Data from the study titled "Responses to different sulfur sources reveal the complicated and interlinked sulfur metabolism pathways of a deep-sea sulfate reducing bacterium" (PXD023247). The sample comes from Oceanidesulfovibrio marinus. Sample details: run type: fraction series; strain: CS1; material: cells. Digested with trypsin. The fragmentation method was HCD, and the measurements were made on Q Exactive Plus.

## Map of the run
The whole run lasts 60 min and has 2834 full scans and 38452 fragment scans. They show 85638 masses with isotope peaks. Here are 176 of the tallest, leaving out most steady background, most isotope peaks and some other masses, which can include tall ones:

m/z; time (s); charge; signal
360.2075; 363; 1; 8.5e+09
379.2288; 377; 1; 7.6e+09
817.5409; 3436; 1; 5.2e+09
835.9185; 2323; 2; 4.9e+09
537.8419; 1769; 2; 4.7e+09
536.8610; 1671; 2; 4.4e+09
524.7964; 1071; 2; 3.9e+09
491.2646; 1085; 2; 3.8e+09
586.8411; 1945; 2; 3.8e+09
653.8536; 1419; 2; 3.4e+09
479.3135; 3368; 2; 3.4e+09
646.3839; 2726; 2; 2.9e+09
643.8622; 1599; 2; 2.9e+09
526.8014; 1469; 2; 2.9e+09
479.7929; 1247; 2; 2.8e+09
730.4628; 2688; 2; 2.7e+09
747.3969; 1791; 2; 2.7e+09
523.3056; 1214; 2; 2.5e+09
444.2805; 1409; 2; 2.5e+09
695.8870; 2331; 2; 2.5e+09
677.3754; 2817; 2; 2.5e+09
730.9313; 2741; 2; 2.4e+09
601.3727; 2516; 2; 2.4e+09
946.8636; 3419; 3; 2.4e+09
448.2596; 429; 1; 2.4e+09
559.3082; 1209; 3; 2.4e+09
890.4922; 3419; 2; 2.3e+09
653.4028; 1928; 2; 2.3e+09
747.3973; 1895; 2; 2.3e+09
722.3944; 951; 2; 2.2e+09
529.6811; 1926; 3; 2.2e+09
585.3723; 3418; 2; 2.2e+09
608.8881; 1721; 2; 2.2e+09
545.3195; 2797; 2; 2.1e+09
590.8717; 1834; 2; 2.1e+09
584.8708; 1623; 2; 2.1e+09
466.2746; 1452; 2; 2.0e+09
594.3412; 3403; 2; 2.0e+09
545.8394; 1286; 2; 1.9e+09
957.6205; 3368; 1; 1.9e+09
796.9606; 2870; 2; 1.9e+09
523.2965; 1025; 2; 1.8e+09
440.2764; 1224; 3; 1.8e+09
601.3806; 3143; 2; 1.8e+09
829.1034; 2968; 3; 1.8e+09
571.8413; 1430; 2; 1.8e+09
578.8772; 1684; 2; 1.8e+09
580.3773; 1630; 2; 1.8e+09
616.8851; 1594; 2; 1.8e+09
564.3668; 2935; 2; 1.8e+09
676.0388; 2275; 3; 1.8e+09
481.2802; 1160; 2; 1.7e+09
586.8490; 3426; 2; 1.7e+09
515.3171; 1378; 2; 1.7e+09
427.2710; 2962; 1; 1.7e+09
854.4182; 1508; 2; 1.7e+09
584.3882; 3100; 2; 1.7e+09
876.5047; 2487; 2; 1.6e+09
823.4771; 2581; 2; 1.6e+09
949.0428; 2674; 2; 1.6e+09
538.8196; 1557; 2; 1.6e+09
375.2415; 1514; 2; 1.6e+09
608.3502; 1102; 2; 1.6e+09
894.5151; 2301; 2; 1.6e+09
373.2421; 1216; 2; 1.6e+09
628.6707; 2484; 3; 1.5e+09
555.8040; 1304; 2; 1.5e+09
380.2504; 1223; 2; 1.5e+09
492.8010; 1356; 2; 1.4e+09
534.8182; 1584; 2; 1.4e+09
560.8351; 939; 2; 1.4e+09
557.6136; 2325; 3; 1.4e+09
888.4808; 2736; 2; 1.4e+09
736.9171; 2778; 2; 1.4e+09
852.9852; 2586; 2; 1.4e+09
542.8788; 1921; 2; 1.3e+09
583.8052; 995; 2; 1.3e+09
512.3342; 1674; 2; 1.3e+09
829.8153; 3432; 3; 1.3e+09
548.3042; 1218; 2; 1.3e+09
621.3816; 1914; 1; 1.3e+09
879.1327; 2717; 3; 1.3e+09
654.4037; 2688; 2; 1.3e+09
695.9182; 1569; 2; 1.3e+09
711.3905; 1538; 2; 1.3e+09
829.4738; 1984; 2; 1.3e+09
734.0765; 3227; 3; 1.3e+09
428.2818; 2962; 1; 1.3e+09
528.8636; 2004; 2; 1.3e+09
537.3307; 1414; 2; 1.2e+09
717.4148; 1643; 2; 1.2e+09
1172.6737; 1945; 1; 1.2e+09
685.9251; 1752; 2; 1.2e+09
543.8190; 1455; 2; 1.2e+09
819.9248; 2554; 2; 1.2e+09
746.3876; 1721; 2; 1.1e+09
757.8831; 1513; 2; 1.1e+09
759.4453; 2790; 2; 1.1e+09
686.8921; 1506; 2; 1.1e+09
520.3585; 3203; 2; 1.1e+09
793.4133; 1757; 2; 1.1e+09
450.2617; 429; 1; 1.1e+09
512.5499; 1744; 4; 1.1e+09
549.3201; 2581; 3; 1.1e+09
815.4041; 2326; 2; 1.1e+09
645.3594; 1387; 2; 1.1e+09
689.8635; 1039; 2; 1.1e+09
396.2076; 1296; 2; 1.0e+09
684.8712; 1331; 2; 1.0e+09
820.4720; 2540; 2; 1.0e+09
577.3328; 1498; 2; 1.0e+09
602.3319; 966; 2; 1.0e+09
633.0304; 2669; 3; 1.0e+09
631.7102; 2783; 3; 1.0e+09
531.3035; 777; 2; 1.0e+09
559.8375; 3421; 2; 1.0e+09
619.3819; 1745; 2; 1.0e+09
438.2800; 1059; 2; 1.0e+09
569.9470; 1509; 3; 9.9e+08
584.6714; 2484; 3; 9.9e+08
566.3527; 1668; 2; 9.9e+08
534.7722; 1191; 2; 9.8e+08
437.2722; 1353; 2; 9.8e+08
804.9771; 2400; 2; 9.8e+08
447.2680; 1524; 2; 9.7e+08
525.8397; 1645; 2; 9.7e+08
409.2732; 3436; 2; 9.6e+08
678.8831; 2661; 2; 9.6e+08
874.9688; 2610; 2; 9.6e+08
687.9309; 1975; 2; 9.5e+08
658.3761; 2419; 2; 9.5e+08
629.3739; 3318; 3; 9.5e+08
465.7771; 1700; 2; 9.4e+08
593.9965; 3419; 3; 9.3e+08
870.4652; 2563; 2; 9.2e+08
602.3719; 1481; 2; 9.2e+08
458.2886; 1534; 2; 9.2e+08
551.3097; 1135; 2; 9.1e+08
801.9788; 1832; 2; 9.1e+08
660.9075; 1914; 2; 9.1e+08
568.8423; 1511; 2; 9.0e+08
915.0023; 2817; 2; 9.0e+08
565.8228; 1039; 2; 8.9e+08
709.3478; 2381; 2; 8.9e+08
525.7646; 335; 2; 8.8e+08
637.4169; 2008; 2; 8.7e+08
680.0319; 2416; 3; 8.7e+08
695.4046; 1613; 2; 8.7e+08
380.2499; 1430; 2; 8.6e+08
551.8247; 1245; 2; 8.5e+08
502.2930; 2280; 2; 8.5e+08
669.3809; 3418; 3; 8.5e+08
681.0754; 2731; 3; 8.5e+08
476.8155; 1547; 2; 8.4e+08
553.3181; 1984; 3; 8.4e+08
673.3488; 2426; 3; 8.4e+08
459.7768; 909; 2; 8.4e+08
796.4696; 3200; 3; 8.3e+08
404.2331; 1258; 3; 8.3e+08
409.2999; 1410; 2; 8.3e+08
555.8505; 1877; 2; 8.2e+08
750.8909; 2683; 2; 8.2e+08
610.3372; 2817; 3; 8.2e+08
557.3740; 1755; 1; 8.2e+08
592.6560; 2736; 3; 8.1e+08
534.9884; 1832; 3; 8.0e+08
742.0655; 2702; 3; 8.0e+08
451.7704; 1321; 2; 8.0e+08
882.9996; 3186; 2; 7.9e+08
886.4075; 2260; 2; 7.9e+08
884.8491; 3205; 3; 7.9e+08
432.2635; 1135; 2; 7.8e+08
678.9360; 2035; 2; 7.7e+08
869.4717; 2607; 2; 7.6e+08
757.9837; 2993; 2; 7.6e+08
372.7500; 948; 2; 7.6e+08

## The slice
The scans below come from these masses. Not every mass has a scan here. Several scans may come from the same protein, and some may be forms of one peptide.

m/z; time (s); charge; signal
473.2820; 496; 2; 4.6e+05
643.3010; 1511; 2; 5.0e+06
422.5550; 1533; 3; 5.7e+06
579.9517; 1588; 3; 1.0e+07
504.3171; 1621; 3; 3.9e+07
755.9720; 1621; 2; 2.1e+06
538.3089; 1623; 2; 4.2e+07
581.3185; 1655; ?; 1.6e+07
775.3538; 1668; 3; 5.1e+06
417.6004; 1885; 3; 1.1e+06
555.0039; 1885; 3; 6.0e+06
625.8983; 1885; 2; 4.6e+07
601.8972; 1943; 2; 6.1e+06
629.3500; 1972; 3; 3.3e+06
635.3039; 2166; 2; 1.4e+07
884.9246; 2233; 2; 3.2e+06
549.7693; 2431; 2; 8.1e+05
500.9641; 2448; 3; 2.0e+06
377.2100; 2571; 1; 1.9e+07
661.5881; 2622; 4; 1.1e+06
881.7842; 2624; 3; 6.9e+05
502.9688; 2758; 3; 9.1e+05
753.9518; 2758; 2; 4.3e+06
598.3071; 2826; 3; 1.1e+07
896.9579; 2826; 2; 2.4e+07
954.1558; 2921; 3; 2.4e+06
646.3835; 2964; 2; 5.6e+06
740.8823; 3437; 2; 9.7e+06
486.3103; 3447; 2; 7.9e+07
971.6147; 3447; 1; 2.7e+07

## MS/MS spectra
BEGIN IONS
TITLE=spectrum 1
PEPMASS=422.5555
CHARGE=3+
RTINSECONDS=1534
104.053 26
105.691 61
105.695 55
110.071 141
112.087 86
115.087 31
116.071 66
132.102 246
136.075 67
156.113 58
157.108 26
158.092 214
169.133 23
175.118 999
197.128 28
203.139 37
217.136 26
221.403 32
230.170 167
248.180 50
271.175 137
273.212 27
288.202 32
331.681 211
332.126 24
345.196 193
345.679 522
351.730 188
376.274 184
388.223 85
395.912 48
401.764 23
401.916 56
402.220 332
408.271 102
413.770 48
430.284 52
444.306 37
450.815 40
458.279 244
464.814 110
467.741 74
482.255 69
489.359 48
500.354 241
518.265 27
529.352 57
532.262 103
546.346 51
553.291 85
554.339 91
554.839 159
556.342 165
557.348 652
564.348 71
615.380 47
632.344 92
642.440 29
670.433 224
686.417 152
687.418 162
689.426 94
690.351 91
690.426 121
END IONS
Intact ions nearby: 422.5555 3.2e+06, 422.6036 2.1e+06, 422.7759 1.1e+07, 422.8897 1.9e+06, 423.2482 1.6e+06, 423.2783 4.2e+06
Top candidate: (tmt)-HDAHLMEAL (almost certain)
Matched peaks: 345.679 b4 2+; 402.220 b5 2+; 132.102 y1; 230.170 tag ion; 110.071 Imm-H; 532.262 b7 2+; 690.351 b4; 553.291 b3; 467.741 b6 2+; 482.255 b2; 203.139 y2; 104.053 Imm-M; 332.126 internal MEA

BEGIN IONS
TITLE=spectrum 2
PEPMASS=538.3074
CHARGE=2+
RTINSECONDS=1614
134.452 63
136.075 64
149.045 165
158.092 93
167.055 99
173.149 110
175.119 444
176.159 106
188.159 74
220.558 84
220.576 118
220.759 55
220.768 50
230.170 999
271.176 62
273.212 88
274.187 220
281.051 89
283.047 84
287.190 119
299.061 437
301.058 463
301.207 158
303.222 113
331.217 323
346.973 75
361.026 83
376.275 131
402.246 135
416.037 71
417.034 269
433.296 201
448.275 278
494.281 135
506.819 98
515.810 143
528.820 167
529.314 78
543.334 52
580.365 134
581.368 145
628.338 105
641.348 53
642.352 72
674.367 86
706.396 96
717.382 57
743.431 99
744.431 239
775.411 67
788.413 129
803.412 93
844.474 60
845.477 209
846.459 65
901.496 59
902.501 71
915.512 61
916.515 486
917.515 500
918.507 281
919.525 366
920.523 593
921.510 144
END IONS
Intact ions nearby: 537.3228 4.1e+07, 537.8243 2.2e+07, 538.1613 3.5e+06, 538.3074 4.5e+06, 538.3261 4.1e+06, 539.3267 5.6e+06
Top candidate: (tmt)-AFPENLR (almost certain)
Matched peaks: 230.170 tag ion; 175.119 y1; 448.275 b2; 301.207 b1; 402.246 y3; 788.413 b5; 628.338 y5; 158.092 y1-NH3; 273.212 a1; 674.367 b4; 775.411 y6; 271.176 y2-NH3; 901.496 b6

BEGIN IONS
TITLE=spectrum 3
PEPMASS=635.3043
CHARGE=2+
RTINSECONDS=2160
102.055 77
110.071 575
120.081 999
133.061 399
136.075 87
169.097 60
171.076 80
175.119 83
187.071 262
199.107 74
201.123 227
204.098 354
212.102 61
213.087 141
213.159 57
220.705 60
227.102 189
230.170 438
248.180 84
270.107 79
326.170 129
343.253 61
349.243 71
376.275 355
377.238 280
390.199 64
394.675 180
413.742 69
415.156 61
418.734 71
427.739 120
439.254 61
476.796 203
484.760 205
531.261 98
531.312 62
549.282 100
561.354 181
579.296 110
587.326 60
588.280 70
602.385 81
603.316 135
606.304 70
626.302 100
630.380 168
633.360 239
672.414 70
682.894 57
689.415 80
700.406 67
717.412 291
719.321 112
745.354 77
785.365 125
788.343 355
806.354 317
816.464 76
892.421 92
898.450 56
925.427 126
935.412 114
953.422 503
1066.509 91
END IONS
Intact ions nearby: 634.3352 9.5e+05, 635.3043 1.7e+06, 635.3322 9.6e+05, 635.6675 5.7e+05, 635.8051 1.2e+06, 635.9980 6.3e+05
Top candidate: (tmt)-GEDGMSFIAN (almost certain)
Matched peaks: 120.081 Imm-F; 953.422 b7; 230.170 tag ion; 133.061 y1; 788.343 b6-H2O; 204.098 y2; 806.354 b6; 187.071 y2-NH3; 925.427 a7; 935.412 b7-H2O; 719.321 b5; 626.302 precursor-H2O 2+; 531.261 b3; 1066.509 b8; 102.055 Imm-E; 588.280 b4

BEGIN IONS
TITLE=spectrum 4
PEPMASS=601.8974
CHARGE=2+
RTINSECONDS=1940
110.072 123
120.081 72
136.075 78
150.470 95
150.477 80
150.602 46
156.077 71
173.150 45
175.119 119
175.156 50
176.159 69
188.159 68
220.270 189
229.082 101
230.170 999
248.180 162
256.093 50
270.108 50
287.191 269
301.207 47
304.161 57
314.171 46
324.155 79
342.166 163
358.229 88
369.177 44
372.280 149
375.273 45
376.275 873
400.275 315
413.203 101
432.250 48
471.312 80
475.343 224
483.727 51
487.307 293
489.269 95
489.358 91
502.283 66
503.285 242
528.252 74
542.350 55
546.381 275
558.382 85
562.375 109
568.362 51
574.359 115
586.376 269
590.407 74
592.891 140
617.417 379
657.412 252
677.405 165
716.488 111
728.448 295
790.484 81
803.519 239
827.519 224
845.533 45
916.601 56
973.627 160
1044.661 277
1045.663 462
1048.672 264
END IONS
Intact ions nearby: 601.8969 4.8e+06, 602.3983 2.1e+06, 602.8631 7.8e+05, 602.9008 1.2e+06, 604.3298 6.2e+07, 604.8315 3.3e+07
Top candidate: (tmt)-GLSVAAVK(tmt) (almost certain)
Matched peaks: 230.170 tag ion; 376.275 y1; 617.417 y4; 400.275 b2; 728.448 b6; 487.307 b3; 546.381 y3; 287.191 b1; 586.376 b4; 657.412 b5; 803.519 y6; 475.343 y2; 827.519 b7; 372.280 a2; 592.891 precursor-H2O 2+; 716.488 y5; 558.382 a4; 916.601 y7; 568.362 b4-H2O

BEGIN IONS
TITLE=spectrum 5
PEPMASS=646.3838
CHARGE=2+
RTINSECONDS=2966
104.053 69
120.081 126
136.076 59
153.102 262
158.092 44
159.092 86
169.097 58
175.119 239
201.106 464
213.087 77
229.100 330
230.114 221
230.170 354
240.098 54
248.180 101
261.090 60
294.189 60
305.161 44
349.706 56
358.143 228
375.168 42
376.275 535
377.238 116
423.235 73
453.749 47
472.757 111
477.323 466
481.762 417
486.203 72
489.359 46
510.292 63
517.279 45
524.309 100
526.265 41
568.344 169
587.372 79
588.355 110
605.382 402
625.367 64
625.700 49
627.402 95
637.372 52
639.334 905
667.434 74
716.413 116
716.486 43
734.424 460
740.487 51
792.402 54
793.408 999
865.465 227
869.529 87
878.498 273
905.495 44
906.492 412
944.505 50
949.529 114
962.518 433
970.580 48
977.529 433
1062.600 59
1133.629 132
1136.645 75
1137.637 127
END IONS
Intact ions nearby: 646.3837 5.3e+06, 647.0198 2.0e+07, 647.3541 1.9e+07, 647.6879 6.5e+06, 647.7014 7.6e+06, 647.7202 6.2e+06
Top candidate: (tmt)-GLNLLETFR (highly likely)
Matched peaks: 230.170 tag ion; 175.119 y1; 120.081 Imm-F; 627.402 b4; 869.529 b6; 423.235 y3; 637.372 precursor-H2O 2+; 740.487 b5; 970.580 b7; 158.092 y1-NH3; 305.161 y2-NH3
Likely interfering peptide: (tmt)-FFDPGLAPMEQTK(tmt)/3 at m/z 647.02, with 376.275 y1; 477.323 y2; 524.309 b2; 605.382 y3; 639.334 b3; 734.424 y4; 793.408 b5; 865.465 y5; 906.492 b6; 962.518 y6; 977.529 b7

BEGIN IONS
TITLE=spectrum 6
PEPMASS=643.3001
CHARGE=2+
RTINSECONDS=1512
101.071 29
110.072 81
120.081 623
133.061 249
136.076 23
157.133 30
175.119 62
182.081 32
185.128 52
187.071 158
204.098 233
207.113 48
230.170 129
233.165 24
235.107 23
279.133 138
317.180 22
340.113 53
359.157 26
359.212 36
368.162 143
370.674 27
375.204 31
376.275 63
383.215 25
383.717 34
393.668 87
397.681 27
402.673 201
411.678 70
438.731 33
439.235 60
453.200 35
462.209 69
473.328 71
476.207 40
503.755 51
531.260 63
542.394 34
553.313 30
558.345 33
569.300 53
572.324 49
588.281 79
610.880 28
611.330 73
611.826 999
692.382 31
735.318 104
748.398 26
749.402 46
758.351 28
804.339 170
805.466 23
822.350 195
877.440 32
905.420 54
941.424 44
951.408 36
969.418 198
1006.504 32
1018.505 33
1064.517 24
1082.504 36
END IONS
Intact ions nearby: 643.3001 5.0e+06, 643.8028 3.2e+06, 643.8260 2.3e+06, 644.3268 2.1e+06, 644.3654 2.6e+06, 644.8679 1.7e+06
Compared with scan 3, the neutral mass is about 15.99 Da heavier. Shared peaks include that scan's b3, b4, y1 and y2. Shifted by that mass: that scan's b5 to 735.318, b6 to 822.350, b7 to 969.418, b8 to 1082.504.
Top candidate: (tmt)-GEDGM(ox)SFIAN (almost certain)
Matched peaks: 120.081 Imm-F; 133.061 y1; 204.098 y2; 969.418 b7; 822.350 b6; 804.339 b6-H2O; 187.071 y2-NH3; 230.170 tag ion; 735.318 b5; 588.281 b4; 531.260 b3; 905.420 b7-CH4SO; 941.424 a7; 1082.504 b8; 951.408 b7-H2O; 1018.505 b8-CH4SO; 758.351 b6-CH4SO; 317.180 y3

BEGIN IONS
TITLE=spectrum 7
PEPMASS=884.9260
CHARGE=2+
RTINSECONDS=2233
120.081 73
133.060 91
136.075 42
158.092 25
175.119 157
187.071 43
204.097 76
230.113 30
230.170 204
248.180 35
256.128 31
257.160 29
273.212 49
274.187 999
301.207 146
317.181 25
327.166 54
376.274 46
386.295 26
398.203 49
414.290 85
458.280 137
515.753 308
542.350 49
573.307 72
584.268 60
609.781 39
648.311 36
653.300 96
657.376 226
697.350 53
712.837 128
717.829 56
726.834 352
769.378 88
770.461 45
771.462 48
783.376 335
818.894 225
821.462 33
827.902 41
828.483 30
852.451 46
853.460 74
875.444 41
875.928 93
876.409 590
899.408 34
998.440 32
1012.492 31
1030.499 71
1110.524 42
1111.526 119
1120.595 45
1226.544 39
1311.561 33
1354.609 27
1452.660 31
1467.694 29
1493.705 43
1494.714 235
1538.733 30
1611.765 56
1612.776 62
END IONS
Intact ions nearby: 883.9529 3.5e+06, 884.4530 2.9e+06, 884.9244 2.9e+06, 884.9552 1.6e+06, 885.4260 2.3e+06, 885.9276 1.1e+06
Against scan 3, the neutral mass is about 499.24 Da heavier. Shared peaks include scan 3's y1 and y2. Moved by the same mass: that scan's b3 to 1030.499 (b7 here), b7 to 1452.660 (b11 here).
Top candidate: (tmt)-LDDRGEDGMSFIAN (almost certain)
Matched peaks: 876.409 precursor-NH3 2+; 726.834 b11 2+; 783.376 b12 2+; 515.753 b7 2+; 818.894 b13 2+; 230.170 tag ion; 458.280 b2; 653.300 b10 2+; 133.060 y1; 204.097 y2; 120.081 Imm-F; 573.307 b3; 1030.499 b7; 717.829 b11-H2O 2+; 187.071 y2-NH3; 609.781 b9 2+; 1311.561 y12; 1452.660 b11; 1012.492 b7-H2O; 317.181 y3

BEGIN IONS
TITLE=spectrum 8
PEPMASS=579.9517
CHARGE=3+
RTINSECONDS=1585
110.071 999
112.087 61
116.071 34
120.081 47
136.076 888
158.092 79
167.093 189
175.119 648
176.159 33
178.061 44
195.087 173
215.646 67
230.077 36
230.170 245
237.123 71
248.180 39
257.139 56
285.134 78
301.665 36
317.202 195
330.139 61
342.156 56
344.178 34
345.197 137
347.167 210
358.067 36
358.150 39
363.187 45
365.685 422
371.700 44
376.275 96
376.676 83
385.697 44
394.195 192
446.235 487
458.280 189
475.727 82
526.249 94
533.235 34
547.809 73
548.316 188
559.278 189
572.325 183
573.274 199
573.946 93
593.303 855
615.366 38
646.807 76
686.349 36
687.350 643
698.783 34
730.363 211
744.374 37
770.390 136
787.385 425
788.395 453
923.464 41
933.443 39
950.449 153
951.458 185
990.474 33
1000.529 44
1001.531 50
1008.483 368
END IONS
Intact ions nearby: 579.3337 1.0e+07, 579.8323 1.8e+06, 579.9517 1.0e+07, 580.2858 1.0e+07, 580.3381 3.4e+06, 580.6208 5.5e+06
Top candidate: (tmt)-DINDTYGHFVGDR (almost certain)
Matched peaks: 110.071 Imm-H; 136.076 Imm-Y; 593.303 y5; 175.119 y1; 687.350 b4; 446.235 y4; 788.395 b5; 787.385 y7; 365.685 y6 2+; 1008.483 b7; 230.170 tag ion; 730.363 y6; 347.167 y3; 573.274 b8 2+; 317.202 a1; 394.195 y7 2+; 458.280 b2; 167.093 internal GH-CO; 951.458 b6; 572.325 b3; 195.087 internal GH; 950.449 y8; 345.197 b1; 770.390 b5-H2O; 526.249 y9 2+; 573.946 precursor-H2O 3+; 475.727 y8 2+; 158.092 y1-NH3; 285.134 internal HF; 646.807 b9 2+; 330.139 y3-NH3; 112.087 Imm-R-NH3; 342.156 internal GHF; 257.139 internal HF-CO; 120.081 Imm-F; 923.464 a6; 933.443 b6-H2O; 358.150 internal YGH; 230.077 internal ND; 990.474 b7-H2O

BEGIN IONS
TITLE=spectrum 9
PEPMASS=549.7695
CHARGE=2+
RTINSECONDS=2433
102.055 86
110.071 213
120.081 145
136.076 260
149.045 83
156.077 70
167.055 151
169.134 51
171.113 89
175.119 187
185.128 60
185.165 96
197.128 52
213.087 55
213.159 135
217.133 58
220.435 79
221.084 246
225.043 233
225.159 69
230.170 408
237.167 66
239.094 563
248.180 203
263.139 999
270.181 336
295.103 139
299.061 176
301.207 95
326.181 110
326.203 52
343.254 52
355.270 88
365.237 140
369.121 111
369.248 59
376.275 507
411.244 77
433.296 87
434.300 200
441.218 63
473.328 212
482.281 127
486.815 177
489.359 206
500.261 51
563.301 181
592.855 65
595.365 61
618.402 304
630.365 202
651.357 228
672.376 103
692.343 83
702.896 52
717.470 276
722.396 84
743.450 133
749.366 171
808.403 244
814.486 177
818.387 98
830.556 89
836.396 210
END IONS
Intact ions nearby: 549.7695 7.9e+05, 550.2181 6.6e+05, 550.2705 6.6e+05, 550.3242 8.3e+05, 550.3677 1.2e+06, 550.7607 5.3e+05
Top candidate: (tmt)-AFDEGSPF (highly likely)
Matched peaks: 263.139 y2; 230.170 tag ion; 808.403 a6; 836.396 b6; 563.301 b3; 749.366 b5; 120.081 Imm-F; 818.387 b6-H2O; 301.207 b1; 102.055 Imm-E; 692.343 b4

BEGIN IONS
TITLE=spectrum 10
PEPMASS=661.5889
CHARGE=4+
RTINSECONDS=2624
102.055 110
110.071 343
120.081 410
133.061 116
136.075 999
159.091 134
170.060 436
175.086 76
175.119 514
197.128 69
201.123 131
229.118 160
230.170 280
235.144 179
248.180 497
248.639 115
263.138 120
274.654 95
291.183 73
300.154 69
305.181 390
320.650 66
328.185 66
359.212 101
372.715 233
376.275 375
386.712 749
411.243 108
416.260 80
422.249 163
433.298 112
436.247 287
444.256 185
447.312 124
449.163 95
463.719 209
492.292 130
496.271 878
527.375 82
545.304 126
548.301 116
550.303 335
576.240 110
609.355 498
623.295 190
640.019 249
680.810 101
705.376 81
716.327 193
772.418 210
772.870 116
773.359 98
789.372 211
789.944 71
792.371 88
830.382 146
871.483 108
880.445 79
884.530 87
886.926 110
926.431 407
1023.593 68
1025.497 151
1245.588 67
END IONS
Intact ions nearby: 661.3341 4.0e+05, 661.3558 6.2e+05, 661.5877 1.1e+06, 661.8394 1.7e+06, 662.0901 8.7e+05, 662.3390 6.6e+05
Top candidate: (tmt)-EHIYVLDLADGYVHEDEAAVR (almost certain)
Matched peaks: 136.075 Imm-Y; 496.271 b2; 386.712 b4 2+; 175.119 y1; 609.355 b3; 926.431 y8; 305.181 b3 2+; 110.071 Imm-H; 550.303 b7 2+; 436.247 b5 2+; 230.170 tag ion; 789.372 y7; 772.418 b4; 463.719 y8 2+; 716.327 y13 2+; 623.295 y11 2+; 235.144 internal YV-CO; 229.118 internal LD; 1025.497 y9; 830.382 y15 2+; 201.123 internal LD-CO; 545.304 y5; 263.138 internal YV; 772.870 y14 2+; 248.639 b2 2+; 102.055 Imm-E; 886.926 y16 2+; 871.483 b5; 359.212 b1; 680.810 y12 2+; 416.260 y4; 300.154 internal DLA; 1245.588 y11; 328.185 internal VLD

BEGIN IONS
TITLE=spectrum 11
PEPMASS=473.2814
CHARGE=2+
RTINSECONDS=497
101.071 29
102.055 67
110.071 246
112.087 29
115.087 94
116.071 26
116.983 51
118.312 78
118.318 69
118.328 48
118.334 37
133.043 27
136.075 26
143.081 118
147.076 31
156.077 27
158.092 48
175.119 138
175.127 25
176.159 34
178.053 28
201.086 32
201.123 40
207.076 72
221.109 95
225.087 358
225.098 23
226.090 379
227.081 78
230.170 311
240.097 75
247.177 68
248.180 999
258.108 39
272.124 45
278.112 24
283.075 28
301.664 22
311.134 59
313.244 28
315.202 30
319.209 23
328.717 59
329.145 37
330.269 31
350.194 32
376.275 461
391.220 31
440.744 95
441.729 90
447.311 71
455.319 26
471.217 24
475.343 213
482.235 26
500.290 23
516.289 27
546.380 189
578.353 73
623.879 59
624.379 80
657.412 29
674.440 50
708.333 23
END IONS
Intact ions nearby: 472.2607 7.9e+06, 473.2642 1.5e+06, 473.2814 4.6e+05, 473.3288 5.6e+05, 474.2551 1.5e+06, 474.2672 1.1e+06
Top candidate: AAEQAVK(tmt) (almost certain)
Matched peaks: 376.275 y1; 230.170 tag ion; 475.343 y2; 546.380 y3; 143.081 b2; 115.087 a2; 102.055 Imm-E; 311.134 internal AEQ-H2O; 674.440 y4; 272.124 b3; 329.145 internal AEQ; 657.412 y4-NH3; 101.071 Imm-Q; 471.217 b5

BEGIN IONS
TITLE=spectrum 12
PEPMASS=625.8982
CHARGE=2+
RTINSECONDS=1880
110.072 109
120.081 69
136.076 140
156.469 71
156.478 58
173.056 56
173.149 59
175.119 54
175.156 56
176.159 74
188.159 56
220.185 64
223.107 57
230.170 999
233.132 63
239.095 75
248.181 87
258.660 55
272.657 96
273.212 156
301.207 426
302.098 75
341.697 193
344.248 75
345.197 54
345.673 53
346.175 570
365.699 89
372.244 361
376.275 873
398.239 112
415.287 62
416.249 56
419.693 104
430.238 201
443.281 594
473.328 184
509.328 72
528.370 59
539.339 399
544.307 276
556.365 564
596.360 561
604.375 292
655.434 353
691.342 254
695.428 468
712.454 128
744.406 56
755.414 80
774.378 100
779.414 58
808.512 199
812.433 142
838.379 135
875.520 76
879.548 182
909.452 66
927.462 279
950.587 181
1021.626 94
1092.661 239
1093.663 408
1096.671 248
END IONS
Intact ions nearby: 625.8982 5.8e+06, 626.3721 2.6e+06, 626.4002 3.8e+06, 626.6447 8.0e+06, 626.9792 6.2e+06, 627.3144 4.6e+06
Top candidate: (tmt)-AAAIVGYK(tmt) (almost certain)
Matched peaks: 230.170 tag ion; 376.275 y1; 443.281 b3; 556.365 b4; 596.360 y3; 695.428 y4; 301.207 b1; 539.339 y2; 372.244 b2; 655.434 b5; 808.512 y5; 879.548 y6; 950.587 y7; 273.212 a1; 136.076 Imm-Y; 712.454 b6; 875.520 b7; 344.248 a2; 415.287 a3; 528.370 a4

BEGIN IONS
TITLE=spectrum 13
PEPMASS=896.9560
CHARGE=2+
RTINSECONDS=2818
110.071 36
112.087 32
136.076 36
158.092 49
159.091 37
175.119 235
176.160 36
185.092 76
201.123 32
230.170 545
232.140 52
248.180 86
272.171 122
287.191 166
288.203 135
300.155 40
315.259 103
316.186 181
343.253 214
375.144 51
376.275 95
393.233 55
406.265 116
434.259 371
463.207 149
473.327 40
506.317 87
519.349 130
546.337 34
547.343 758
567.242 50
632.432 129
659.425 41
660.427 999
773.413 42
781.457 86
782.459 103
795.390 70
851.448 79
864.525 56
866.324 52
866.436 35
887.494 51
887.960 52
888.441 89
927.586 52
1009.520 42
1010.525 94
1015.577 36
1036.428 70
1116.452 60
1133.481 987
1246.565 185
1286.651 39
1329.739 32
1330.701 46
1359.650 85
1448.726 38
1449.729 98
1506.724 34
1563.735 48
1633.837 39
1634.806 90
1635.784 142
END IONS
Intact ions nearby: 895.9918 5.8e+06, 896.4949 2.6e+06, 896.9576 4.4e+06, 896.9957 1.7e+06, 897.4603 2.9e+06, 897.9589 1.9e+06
Top candidate: (tmt)-GFLLPGLNC(cam)EAC(cam)GR (almost certain)
Matched peaks: 660.427 b4; 1133.481 y10; 547.343 b3; 230.170 tag ion; 434.259 b2; 175.119 y1; 1246.565 y11; 287.191 b1; 463.207 y4; 519.349 a3; 632.432 a4; 406.265 a2; 888.441 precursor-NH3 2+; 1359.650 y12; 1036.428 y9; 1116.452 y10-NH3; 866.324 y7; 232.140 y2; 927.586 b7; 375.144 y3-NH3; 567.242 y10 2+; 158.092 y1-NH3; 1330.701 b10; 1506.724 y13; 112.087 Imm-R-NH3

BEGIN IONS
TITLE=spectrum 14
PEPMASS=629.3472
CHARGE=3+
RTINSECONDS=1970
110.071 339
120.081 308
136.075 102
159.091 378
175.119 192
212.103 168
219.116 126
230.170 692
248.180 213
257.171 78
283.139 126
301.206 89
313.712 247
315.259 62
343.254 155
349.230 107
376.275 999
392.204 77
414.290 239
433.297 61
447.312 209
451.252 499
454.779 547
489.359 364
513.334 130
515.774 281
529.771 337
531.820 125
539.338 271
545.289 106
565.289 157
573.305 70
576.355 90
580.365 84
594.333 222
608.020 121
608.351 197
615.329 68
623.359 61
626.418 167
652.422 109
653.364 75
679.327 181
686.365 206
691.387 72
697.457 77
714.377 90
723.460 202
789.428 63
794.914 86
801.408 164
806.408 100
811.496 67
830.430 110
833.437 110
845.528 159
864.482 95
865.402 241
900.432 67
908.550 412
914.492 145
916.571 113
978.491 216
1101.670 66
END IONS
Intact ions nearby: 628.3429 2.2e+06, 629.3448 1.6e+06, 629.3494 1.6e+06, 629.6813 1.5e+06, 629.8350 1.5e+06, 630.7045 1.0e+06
Top candidate: (tmt)-TM(ox)NSWIPNAHIK(tmt) (highly likely)
Matched peaks: 376.275 y1; 230.170 tag ion; 454.779 y6 2+; 908.550 y6; 159.091 Imm-W; 489.359 y2; 110.071 Imm-H; 313.712 y3 2+; 865.402 b5; 978.491 b6; 608.351 precursor-CH4SO 3+ isotope; 679.327 b4; 626.418 y3; 801.408 b5-CH4SO; 914.492 b6-CH4SO; 283.139 internal PNA; 608.020 precursor-CH4SO 3+; 349.230 y4 2+; 697.457 y4; 615.329 b4-CH4SO; 811.496 y5

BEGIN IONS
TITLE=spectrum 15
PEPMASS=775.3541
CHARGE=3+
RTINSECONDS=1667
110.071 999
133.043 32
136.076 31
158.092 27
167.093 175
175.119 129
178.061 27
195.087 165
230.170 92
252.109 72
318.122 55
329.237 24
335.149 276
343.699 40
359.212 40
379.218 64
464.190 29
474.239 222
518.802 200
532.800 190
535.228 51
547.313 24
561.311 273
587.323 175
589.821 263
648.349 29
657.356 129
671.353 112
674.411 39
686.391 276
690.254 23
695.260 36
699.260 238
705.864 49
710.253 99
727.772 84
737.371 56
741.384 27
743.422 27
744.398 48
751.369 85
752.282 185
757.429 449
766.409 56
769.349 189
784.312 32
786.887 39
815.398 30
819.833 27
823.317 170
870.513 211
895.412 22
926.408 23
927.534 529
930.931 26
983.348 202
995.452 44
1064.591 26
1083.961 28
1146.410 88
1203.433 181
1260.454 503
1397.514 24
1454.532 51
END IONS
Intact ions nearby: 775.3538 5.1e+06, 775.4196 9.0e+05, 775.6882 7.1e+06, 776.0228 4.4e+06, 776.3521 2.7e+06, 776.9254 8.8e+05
Top candidate: (tmt)-EDIVALGHGGYC(cam)AGC(cam)AEC(cam)R (almost certain)
Matched peaks: 110.071 Imm-H; 927.534 b7; 1260.454 y11; 757.429 b5; 686.391 b4; 335.149 y2; 561.311 b9 2+; 589.821 b10 2+; 699.260 y12 2+; 474.239 b2; 870.513 b6; 983.348 y8; 532.800 b8 2+; 769.349 precursor-H2O 3+; 752.282 y6; 1203.433 y10; 167.093 internal GH-CO; 587.323 b3; 823.317 y7; 195.087 internal GH; 175.119 y1; 671.353 b11 2+; 230.170 tag ion; 1146.410 y9; 751.369 b12 2+; 727.772 y13 2+; 252.109 internal GHG; 318.122 y2-NH3; 535.228 y4; 1454.532 y13; 995.452 b17 2+; 359.212 b1; 786.887 b13 2+; 695.260 y5; 133.043 Imm-C(cam); 784.312 y14 2+; 136.076 Imm-Y; 815.398 b14 2+; 464.190 y3; 158.092 y1-NH3; 819.833 y15 2+; 930.931 b16 2+; 1064.591 b8; 1397.514 y12; 690.254 y12-H2O 2+; 895.412 b15 2+

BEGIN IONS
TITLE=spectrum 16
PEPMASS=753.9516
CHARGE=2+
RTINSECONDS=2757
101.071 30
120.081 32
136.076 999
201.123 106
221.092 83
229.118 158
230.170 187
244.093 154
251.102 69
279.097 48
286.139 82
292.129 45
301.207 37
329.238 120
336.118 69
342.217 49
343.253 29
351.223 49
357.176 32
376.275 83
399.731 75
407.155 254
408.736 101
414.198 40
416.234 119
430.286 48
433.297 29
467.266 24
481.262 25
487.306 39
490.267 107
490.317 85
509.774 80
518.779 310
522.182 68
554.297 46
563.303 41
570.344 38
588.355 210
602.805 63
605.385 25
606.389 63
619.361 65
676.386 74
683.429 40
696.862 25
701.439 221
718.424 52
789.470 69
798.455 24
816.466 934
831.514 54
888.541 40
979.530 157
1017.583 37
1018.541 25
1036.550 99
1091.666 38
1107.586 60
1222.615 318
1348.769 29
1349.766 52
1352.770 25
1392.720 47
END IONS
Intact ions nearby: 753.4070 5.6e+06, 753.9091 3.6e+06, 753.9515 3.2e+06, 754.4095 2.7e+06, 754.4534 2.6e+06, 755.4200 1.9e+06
Top candidate: (tmt)-ADFLLVEGGK(tmt) (highly likely)
Matched peaks: 230.170 tag ion; 416.234 b2; 490.317 y3; 376.275 y1; 676.386 b4; 789.470 b5; 619.361 y4; 831.514 y6; 718.424 y5; 563.303 b3; 888.541 b6; 1091.666 y8; 1017.583 b7; 301.207 b1; 120.081 Imm-F; 433.297 y2

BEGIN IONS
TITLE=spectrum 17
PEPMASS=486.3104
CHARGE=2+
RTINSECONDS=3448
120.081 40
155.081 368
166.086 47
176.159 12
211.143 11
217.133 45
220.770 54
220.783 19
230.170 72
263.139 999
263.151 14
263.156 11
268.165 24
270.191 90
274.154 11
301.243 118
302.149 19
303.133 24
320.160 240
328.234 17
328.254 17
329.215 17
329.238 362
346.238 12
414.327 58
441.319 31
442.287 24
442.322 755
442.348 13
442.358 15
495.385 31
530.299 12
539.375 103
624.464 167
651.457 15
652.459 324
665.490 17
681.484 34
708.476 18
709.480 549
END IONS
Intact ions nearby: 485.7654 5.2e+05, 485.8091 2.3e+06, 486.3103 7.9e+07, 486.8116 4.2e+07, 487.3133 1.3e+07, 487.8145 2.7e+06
Top candidate: (tmt)-VLPLGPF (almost certain)
Matched peaks: 263.139 y2; 442.322 b2; 709.480 b5; 155.081 internal GP; 329.238 b1; 652.459 b4; 320.160 y3; 624.464 a4; 301.243 a1; 539.375 b3; 230.170 tag ion; 414.327 a2; 166.086 y1; 120.081 Imm-F; 681.484 a5; 268.165 internal PLG; 302.149 y3-H2O; 530.299 y5; 211.143 internal LP

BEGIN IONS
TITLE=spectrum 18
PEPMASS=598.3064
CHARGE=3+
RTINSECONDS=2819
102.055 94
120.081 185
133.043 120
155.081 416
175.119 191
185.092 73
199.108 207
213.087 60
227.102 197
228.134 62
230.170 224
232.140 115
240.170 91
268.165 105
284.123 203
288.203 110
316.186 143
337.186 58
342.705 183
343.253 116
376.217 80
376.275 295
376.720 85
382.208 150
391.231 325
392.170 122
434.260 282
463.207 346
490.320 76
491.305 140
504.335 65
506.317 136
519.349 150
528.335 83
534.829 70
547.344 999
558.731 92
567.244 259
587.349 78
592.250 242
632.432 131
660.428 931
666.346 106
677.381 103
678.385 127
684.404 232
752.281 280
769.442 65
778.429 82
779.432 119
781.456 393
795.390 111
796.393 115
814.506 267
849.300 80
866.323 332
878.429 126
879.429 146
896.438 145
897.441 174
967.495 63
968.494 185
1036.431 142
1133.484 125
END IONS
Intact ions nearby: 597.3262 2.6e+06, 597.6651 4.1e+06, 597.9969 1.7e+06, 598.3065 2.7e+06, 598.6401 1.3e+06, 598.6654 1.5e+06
Same neutral mass as scan 13, in a different charge state and at about the same time. Recurring here: that scan's b4, y1, y2, y4, y7, y9, y10 and y10 2+.
Top candidate: (tmt)-GFLLPGLNC(cam)EAC(cam)GR (almost certain)
Matched peaks: 547.344 b3; 660.428 b4; 155.081 internal PG; 463.207 y4; 866.323 y7; 434.260 b2; 752.281 y6; 814.506 b6; 567.244 y10 2+; 592.250 y5; 230.170 tag ion; 175.119 y1; 120.081 Imm-F; 382.208 internal PGLN; 519.349 a3; 1036.431 y9; 632.432 a4; 1133.484 y10; 392.170 y3; 133.043 Imm-C(cam); 232.140 y2; 268.165 internal LPG; 102.055 Imm-E; 558.731 y10-NH3 2+; 849.300 y7-NH3; 228.134 internal LN

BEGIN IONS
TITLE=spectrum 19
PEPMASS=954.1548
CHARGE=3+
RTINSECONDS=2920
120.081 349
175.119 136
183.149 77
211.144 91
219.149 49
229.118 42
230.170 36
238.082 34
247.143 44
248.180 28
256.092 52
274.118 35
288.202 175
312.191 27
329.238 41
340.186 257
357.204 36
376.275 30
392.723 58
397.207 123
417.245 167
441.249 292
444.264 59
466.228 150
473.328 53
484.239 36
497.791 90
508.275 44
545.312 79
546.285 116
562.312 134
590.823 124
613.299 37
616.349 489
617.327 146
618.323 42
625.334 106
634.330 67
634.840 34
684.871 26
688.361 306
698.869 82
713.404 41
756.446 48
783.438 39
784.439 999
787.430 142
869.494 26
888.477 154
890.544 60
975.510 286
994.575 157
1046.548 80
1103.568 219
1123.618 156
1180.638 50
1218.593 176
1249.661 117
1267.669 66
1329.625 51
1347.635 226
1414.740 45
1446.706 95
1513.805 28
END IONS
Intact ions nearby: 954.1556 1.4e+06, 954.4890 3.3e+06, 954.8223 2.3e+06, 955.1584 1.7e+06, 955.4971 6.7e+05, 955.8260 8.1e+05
Top candidate: (tmt)-VDTAPAPLEGSFVEDGASTVAAEELR (almost certain)
Matched peaks: 784.439 b6; 616.349 b4; 120.081 Imm-F; 688.361 y6; 975.510 y9; 340.186 internal PLE; 1347.635 y13; 1103.568 y11; 1218.593 y12; 288.202 y2; 417.245 y3; 994.575 b8; 1123.618 b9; 888.477 y8; 617.327 y5; 787.430 y7; 175.119 y1; 397.207 internal PLEG; 1249.661 b11-H2O; 546.285 y4; 1446.706 y14; 211.144 internal PL; 1046.548 y10; 545.312 b3; 183.149 internal PL-CO; 1267.669 b11; 444.264 b2; 1329.625 y13-H2O; 1180.638 b10; 219.149 internal FV-CO; 756.446 a6; 1414.740 b12; 247.143 internal FV; 508.275 internal PAPLE; 229.118 internal VE; 329.238 b1; 713.404 b5; 484.239 internal PLEGS; 230.170 tag ion; 1513.805 b13

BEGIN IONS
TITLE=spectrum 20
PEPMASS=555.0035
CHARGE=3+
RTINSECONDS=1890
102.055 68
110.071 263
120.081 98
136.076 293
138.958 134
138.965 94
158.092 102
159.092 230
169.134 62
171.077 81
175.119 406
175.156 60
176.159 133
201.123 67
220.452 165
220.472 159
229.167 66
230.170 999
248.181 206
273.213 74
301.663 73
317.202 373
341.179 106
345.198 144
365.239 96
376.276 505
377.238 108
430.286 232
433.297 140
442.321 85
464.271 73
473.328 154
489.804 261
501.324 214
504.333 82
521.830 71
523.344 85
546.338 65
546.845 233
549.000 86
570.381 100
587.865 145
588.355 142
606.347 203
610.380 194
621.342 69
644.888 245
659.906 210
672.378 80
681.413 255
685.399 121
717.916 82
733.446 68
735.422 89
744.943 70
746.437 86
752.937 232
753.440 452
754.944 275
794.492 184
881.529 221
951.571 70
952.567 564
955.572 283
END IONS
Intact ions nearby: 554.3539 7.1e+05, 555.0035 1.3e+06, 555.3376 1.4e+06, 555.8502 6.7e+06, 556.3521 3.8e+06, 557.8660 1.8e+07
Top candidate: (tmt)-DYLK(tmt)PVNLSR (almost certain)
Matched peaks: 230.170 tag ion; 175.119 y1; 317.202 a1; 136.076 Imm-Y; 489.804 b4 2+; 644.888 b7 2+; 659.906 y9 2+; 587.865 b6 2+; 345.198 b1; 588.355 y5; 685.399 y6; 158.092 y1-NH3; 549.000 precursor-H2O 3+; 521.830 y7 2+; 744.943 b9 2+; 621.342 b3

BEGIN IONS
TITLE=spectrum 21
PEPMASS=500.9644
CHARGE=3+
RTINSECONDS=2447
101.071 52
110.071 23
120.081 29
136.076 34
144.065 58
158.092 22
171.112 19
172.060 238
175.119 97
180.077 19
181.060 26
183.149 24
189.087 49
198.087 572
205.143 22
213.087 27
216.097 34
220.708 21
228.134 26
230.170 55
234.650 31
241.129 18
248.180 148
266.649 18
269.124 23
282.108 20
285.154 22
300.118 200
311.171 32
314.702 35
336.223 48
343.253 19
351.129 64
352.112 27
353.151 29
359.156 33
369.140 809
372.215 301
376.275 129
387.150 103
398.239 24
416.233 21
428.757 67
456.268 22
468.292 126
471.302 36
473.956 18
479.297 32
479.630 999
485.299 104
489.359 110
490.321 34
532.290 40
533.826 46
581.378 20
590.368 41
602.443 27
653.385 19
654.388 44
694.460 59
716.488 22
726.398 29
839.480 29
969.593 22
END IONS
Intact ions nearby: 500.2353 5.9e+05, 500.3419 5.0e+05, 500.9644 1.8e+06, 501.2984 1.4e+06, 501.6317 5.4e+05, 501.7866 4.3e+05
Top candidate: (tmt)-RLEDLLPLM(ox)R (almost certain)
Matched peaks: 479.630 precursor-CH4SO 3+; 372.215 b4 2+; 468.292 y4-CH4SO; 485.299 b6 2+; 175.119 y1; 428.757 b5 2+; 694.460 y6-CH4SO; 230.170 tag ion; 533.826 b7 2+; 590.368 b8 2+; 532.290 y4; 314.702 b3 2+; 234.650 y4-CH4SO 2+; 726.398 b4-NH3; 839.480 b5-NH3; 158.092 y1-NH3; 969.593 b6; 581.378 y5-CH4SO; 266.649 y4 2+

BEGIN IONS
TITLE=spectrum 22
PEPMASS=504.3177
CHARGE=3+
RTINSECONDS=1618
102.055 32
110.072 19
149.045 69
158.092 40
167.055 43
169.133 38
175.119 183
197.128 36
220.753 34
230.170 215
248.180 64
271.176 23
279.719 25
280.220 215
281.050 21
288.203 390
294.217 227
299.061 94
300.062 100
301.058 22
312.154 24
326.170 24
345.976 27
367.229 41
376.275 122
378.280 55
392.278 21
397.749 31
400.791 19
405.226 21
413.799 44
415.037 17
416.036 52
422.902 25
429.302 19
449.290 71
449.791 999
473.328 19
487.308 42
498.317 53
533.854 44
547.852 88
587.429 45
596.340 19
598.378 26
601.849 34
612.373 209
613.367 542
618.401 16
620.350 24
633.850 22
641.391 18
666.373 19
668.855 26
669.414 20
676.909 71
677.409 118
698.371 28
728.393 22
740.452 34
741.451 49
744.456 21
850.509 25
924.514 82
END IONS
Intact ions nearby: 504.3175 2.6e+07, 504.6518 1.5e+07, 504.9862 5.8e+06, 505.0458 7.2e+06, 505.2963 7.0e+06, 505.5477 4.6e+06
Top candidate: (tmt)-K(tmt)PVDPVELR (almost certain)
Matched peaks: 449.791 b4 2+; 613.367 y5; 288.203 y2; 294.217 b1 2+; 230.170 tag ion; 612.373 b7 2+; 175.119 y1; 547.852 b6 2+; 924.514 y8; 498.317 b5 2+; 587.429 b1; 158.092 y1-NH3; 169.133 internal PV-CO; 197.128 internal PV; 102.055 Imm-E; 326.170 internal PVE; 312.154 internal PVD; 271.176 y2-NH3; 728.393 y6; 405.226 y7-H2O 2+; 392.278 b3 2+; 596.340 y5-NH3

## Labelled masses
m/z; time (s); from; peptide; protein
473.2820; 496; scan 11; AAEQAVK(tmt); Transaldolase (A0ABX6NLS1)
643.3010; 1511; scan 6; (tmt)-GEDGM(ox)SFIAN; Transaldolase (A0ABX6NLS1)
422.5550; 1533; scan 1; (tmt)-HDAHLMEAL; Transaldolase (A0ABX6NLS1)
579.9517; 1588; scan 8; (tmt)-DINDTYGHFVGDR; diguanylate cyclase (A0A6P1ZJF7)
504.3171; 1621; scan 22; (tmt)-K(tmt)PVDPVELR; diguanylate cyclase (A0A6P1ZJF7)
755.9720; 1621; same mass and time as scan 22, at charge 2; (tmt)-K(tmt)PVDPVELR; diguanylate cyclase (A0A6P1ZJF7)
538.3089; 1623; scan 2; (tmt)-AFPENLR; Molybdopterin-guanine dinucleotide biosynthesis protein MobB (A0A6P1ZEX9)
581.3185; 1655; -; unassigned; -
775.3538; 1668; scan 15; (tmt)-EDIVALGHGGYC(cam)AGC(cam)AEC(cam)R; Molybdopterin molybdenumtransferase (A0ABX6NIR8)
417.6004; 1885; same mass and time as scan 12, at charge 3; (tmt)-AAAIVGYK(tmt); Molybdopterin-guanine dinucleotide biosynthesis protein MobB (A0A6P1ZEX9)
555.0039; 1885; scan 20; (tmt)-DYLK(tmt)PVNLSR; histidine kinase (A0ABX6N9W6)
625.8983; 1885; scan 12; (tmt)-AAAIVGYK(tmt); Molybdopterin-guanine dinucleotide biosynthesis protein MobB (A0A6P1ZEX9)
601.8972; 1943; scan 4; (tmt)-GLSVAAVK(tmt); Molybdopterin-guanine dinucleotide biosynthesis protein MobB (A0A6P1ZEX9)
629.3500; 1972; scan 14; (tmt)-TM(ox)NSWIPNAHIK(tmt); Transaldolase (A0ABX6NLS1)
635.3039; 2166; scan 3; (tmt)-GEDGMSFIAN; Transaldolase (A0ABX6NLS1)
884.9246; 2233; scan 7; (tmt)-LDDRGEDGMSFIAN; Transaldolase (A0ABX6NLS1)
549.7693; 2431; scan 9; (tmt)-AFDEGSPF; histidine kinase (A0ABX6N9W6)
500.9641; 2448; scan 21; (tmt)-RLEDLLPLM(ox)R; Molybdopterin-guanine dinucleotide biosynthesis protein MobB (A0A6P1ZEX9)
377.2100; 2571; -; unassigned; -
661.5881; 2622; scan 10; (tmt)-EHIYVLDLADGYVHEDEAAVR; Molybdopterin molybdenumtransferase (A0ABX6NIR8)
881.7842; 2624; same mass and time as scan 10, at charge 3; (tmt)-EHIYVLDLADGYVHEDEAAVR; Molybdopterin molybdenumtransferase (A0ABX6NIR8)
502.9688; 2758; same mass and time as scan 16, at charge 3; (tmt)-ADFLLVEGGK(tmt); Molybdopterin-guanine dinucleotide biosynthesis protein MobB (A0A6P1ZEX9)
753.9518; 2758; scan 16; (tmt)-ADFLLVEGGK(tmt); Molybdopterin-guanine dinucleotide biosynthesis protein MobB (A0A6P1ZEX9)
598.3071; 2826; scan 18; (tmt)-GFLLPGLNC(cam)EAC(cam)GR; Molybdopterin-guanine dinucleotide biosynthesis protein MobB (A0A6P1ZEX9)
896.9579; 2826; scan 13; (tmt)-GFLLPGLNC(cam)EAC(cam)GR; Molybdopterin-guanine dinucleotide biosynthesis protein MobB (A0A6P1ZEX9)
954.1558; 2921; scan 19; (tmt)-VDTAPAPLEGSFVEDGASTVAAEELR; histidine kinase (A0ABX6N9W6)
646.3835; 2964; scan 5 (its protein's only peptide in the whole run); (tmt)-GLNLLETFR; Uncharacterized protein (A0A6P1ZL51) (rests on one peptide)
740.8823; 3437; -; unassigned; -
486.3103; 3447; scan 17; (tmt)-VLPLGPF; Molybdopterin-guanine dinucleotide biosynthesis protein MobB (A0A6P1ZEX9)
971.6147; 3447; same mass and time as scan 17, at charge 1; (tmt)-VLPLGPF; Molybdopterin-guanine dinucleotide biosynthesis protein MobB (A0A6P1ZEX9)

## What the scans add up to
- Scans 1, 3, 6, 7, 11 and 14: 5 peptides of Transaldolase (E8L03_20695, A0ABX6NLS1). These scans cover residues 102-113, 123-129, 169-182 and 203-211 of its 288 residues.
- Scans 2, 4, 12, 13, 16, 17, 18 and 21: 7 peptides of Molybdopterin-guanine dinucleotide biosynthesis protein MobB (DQK91_14545, A0A6P1ZEX9). These scans cover residues 3-10, 29-36, 76-95, 149-162, 184-190 and 197-203 of its 232 residues.
- Scans 8 and 22: 2 peptides of diguanylate cyclase (DQK91_11710, A0A6P1ZJF7). These scans cover residues 111-119 and 204-216 of its 339 residues.
- Scans 9, 19 and 20: 3 peptides of histidine kinase (E8L03_00020, A0ABX6N9W6). These scans cover residues 233-240, 358-367 and 510-535 of its 707 residues.
- Scans 10 and 15: 2 peptides of Molybdopterin molybdenumtransferase (E8L03_11875, A0ABX6NIR8). These scans cover residues 51-71 and 313-331 of its 341 residues.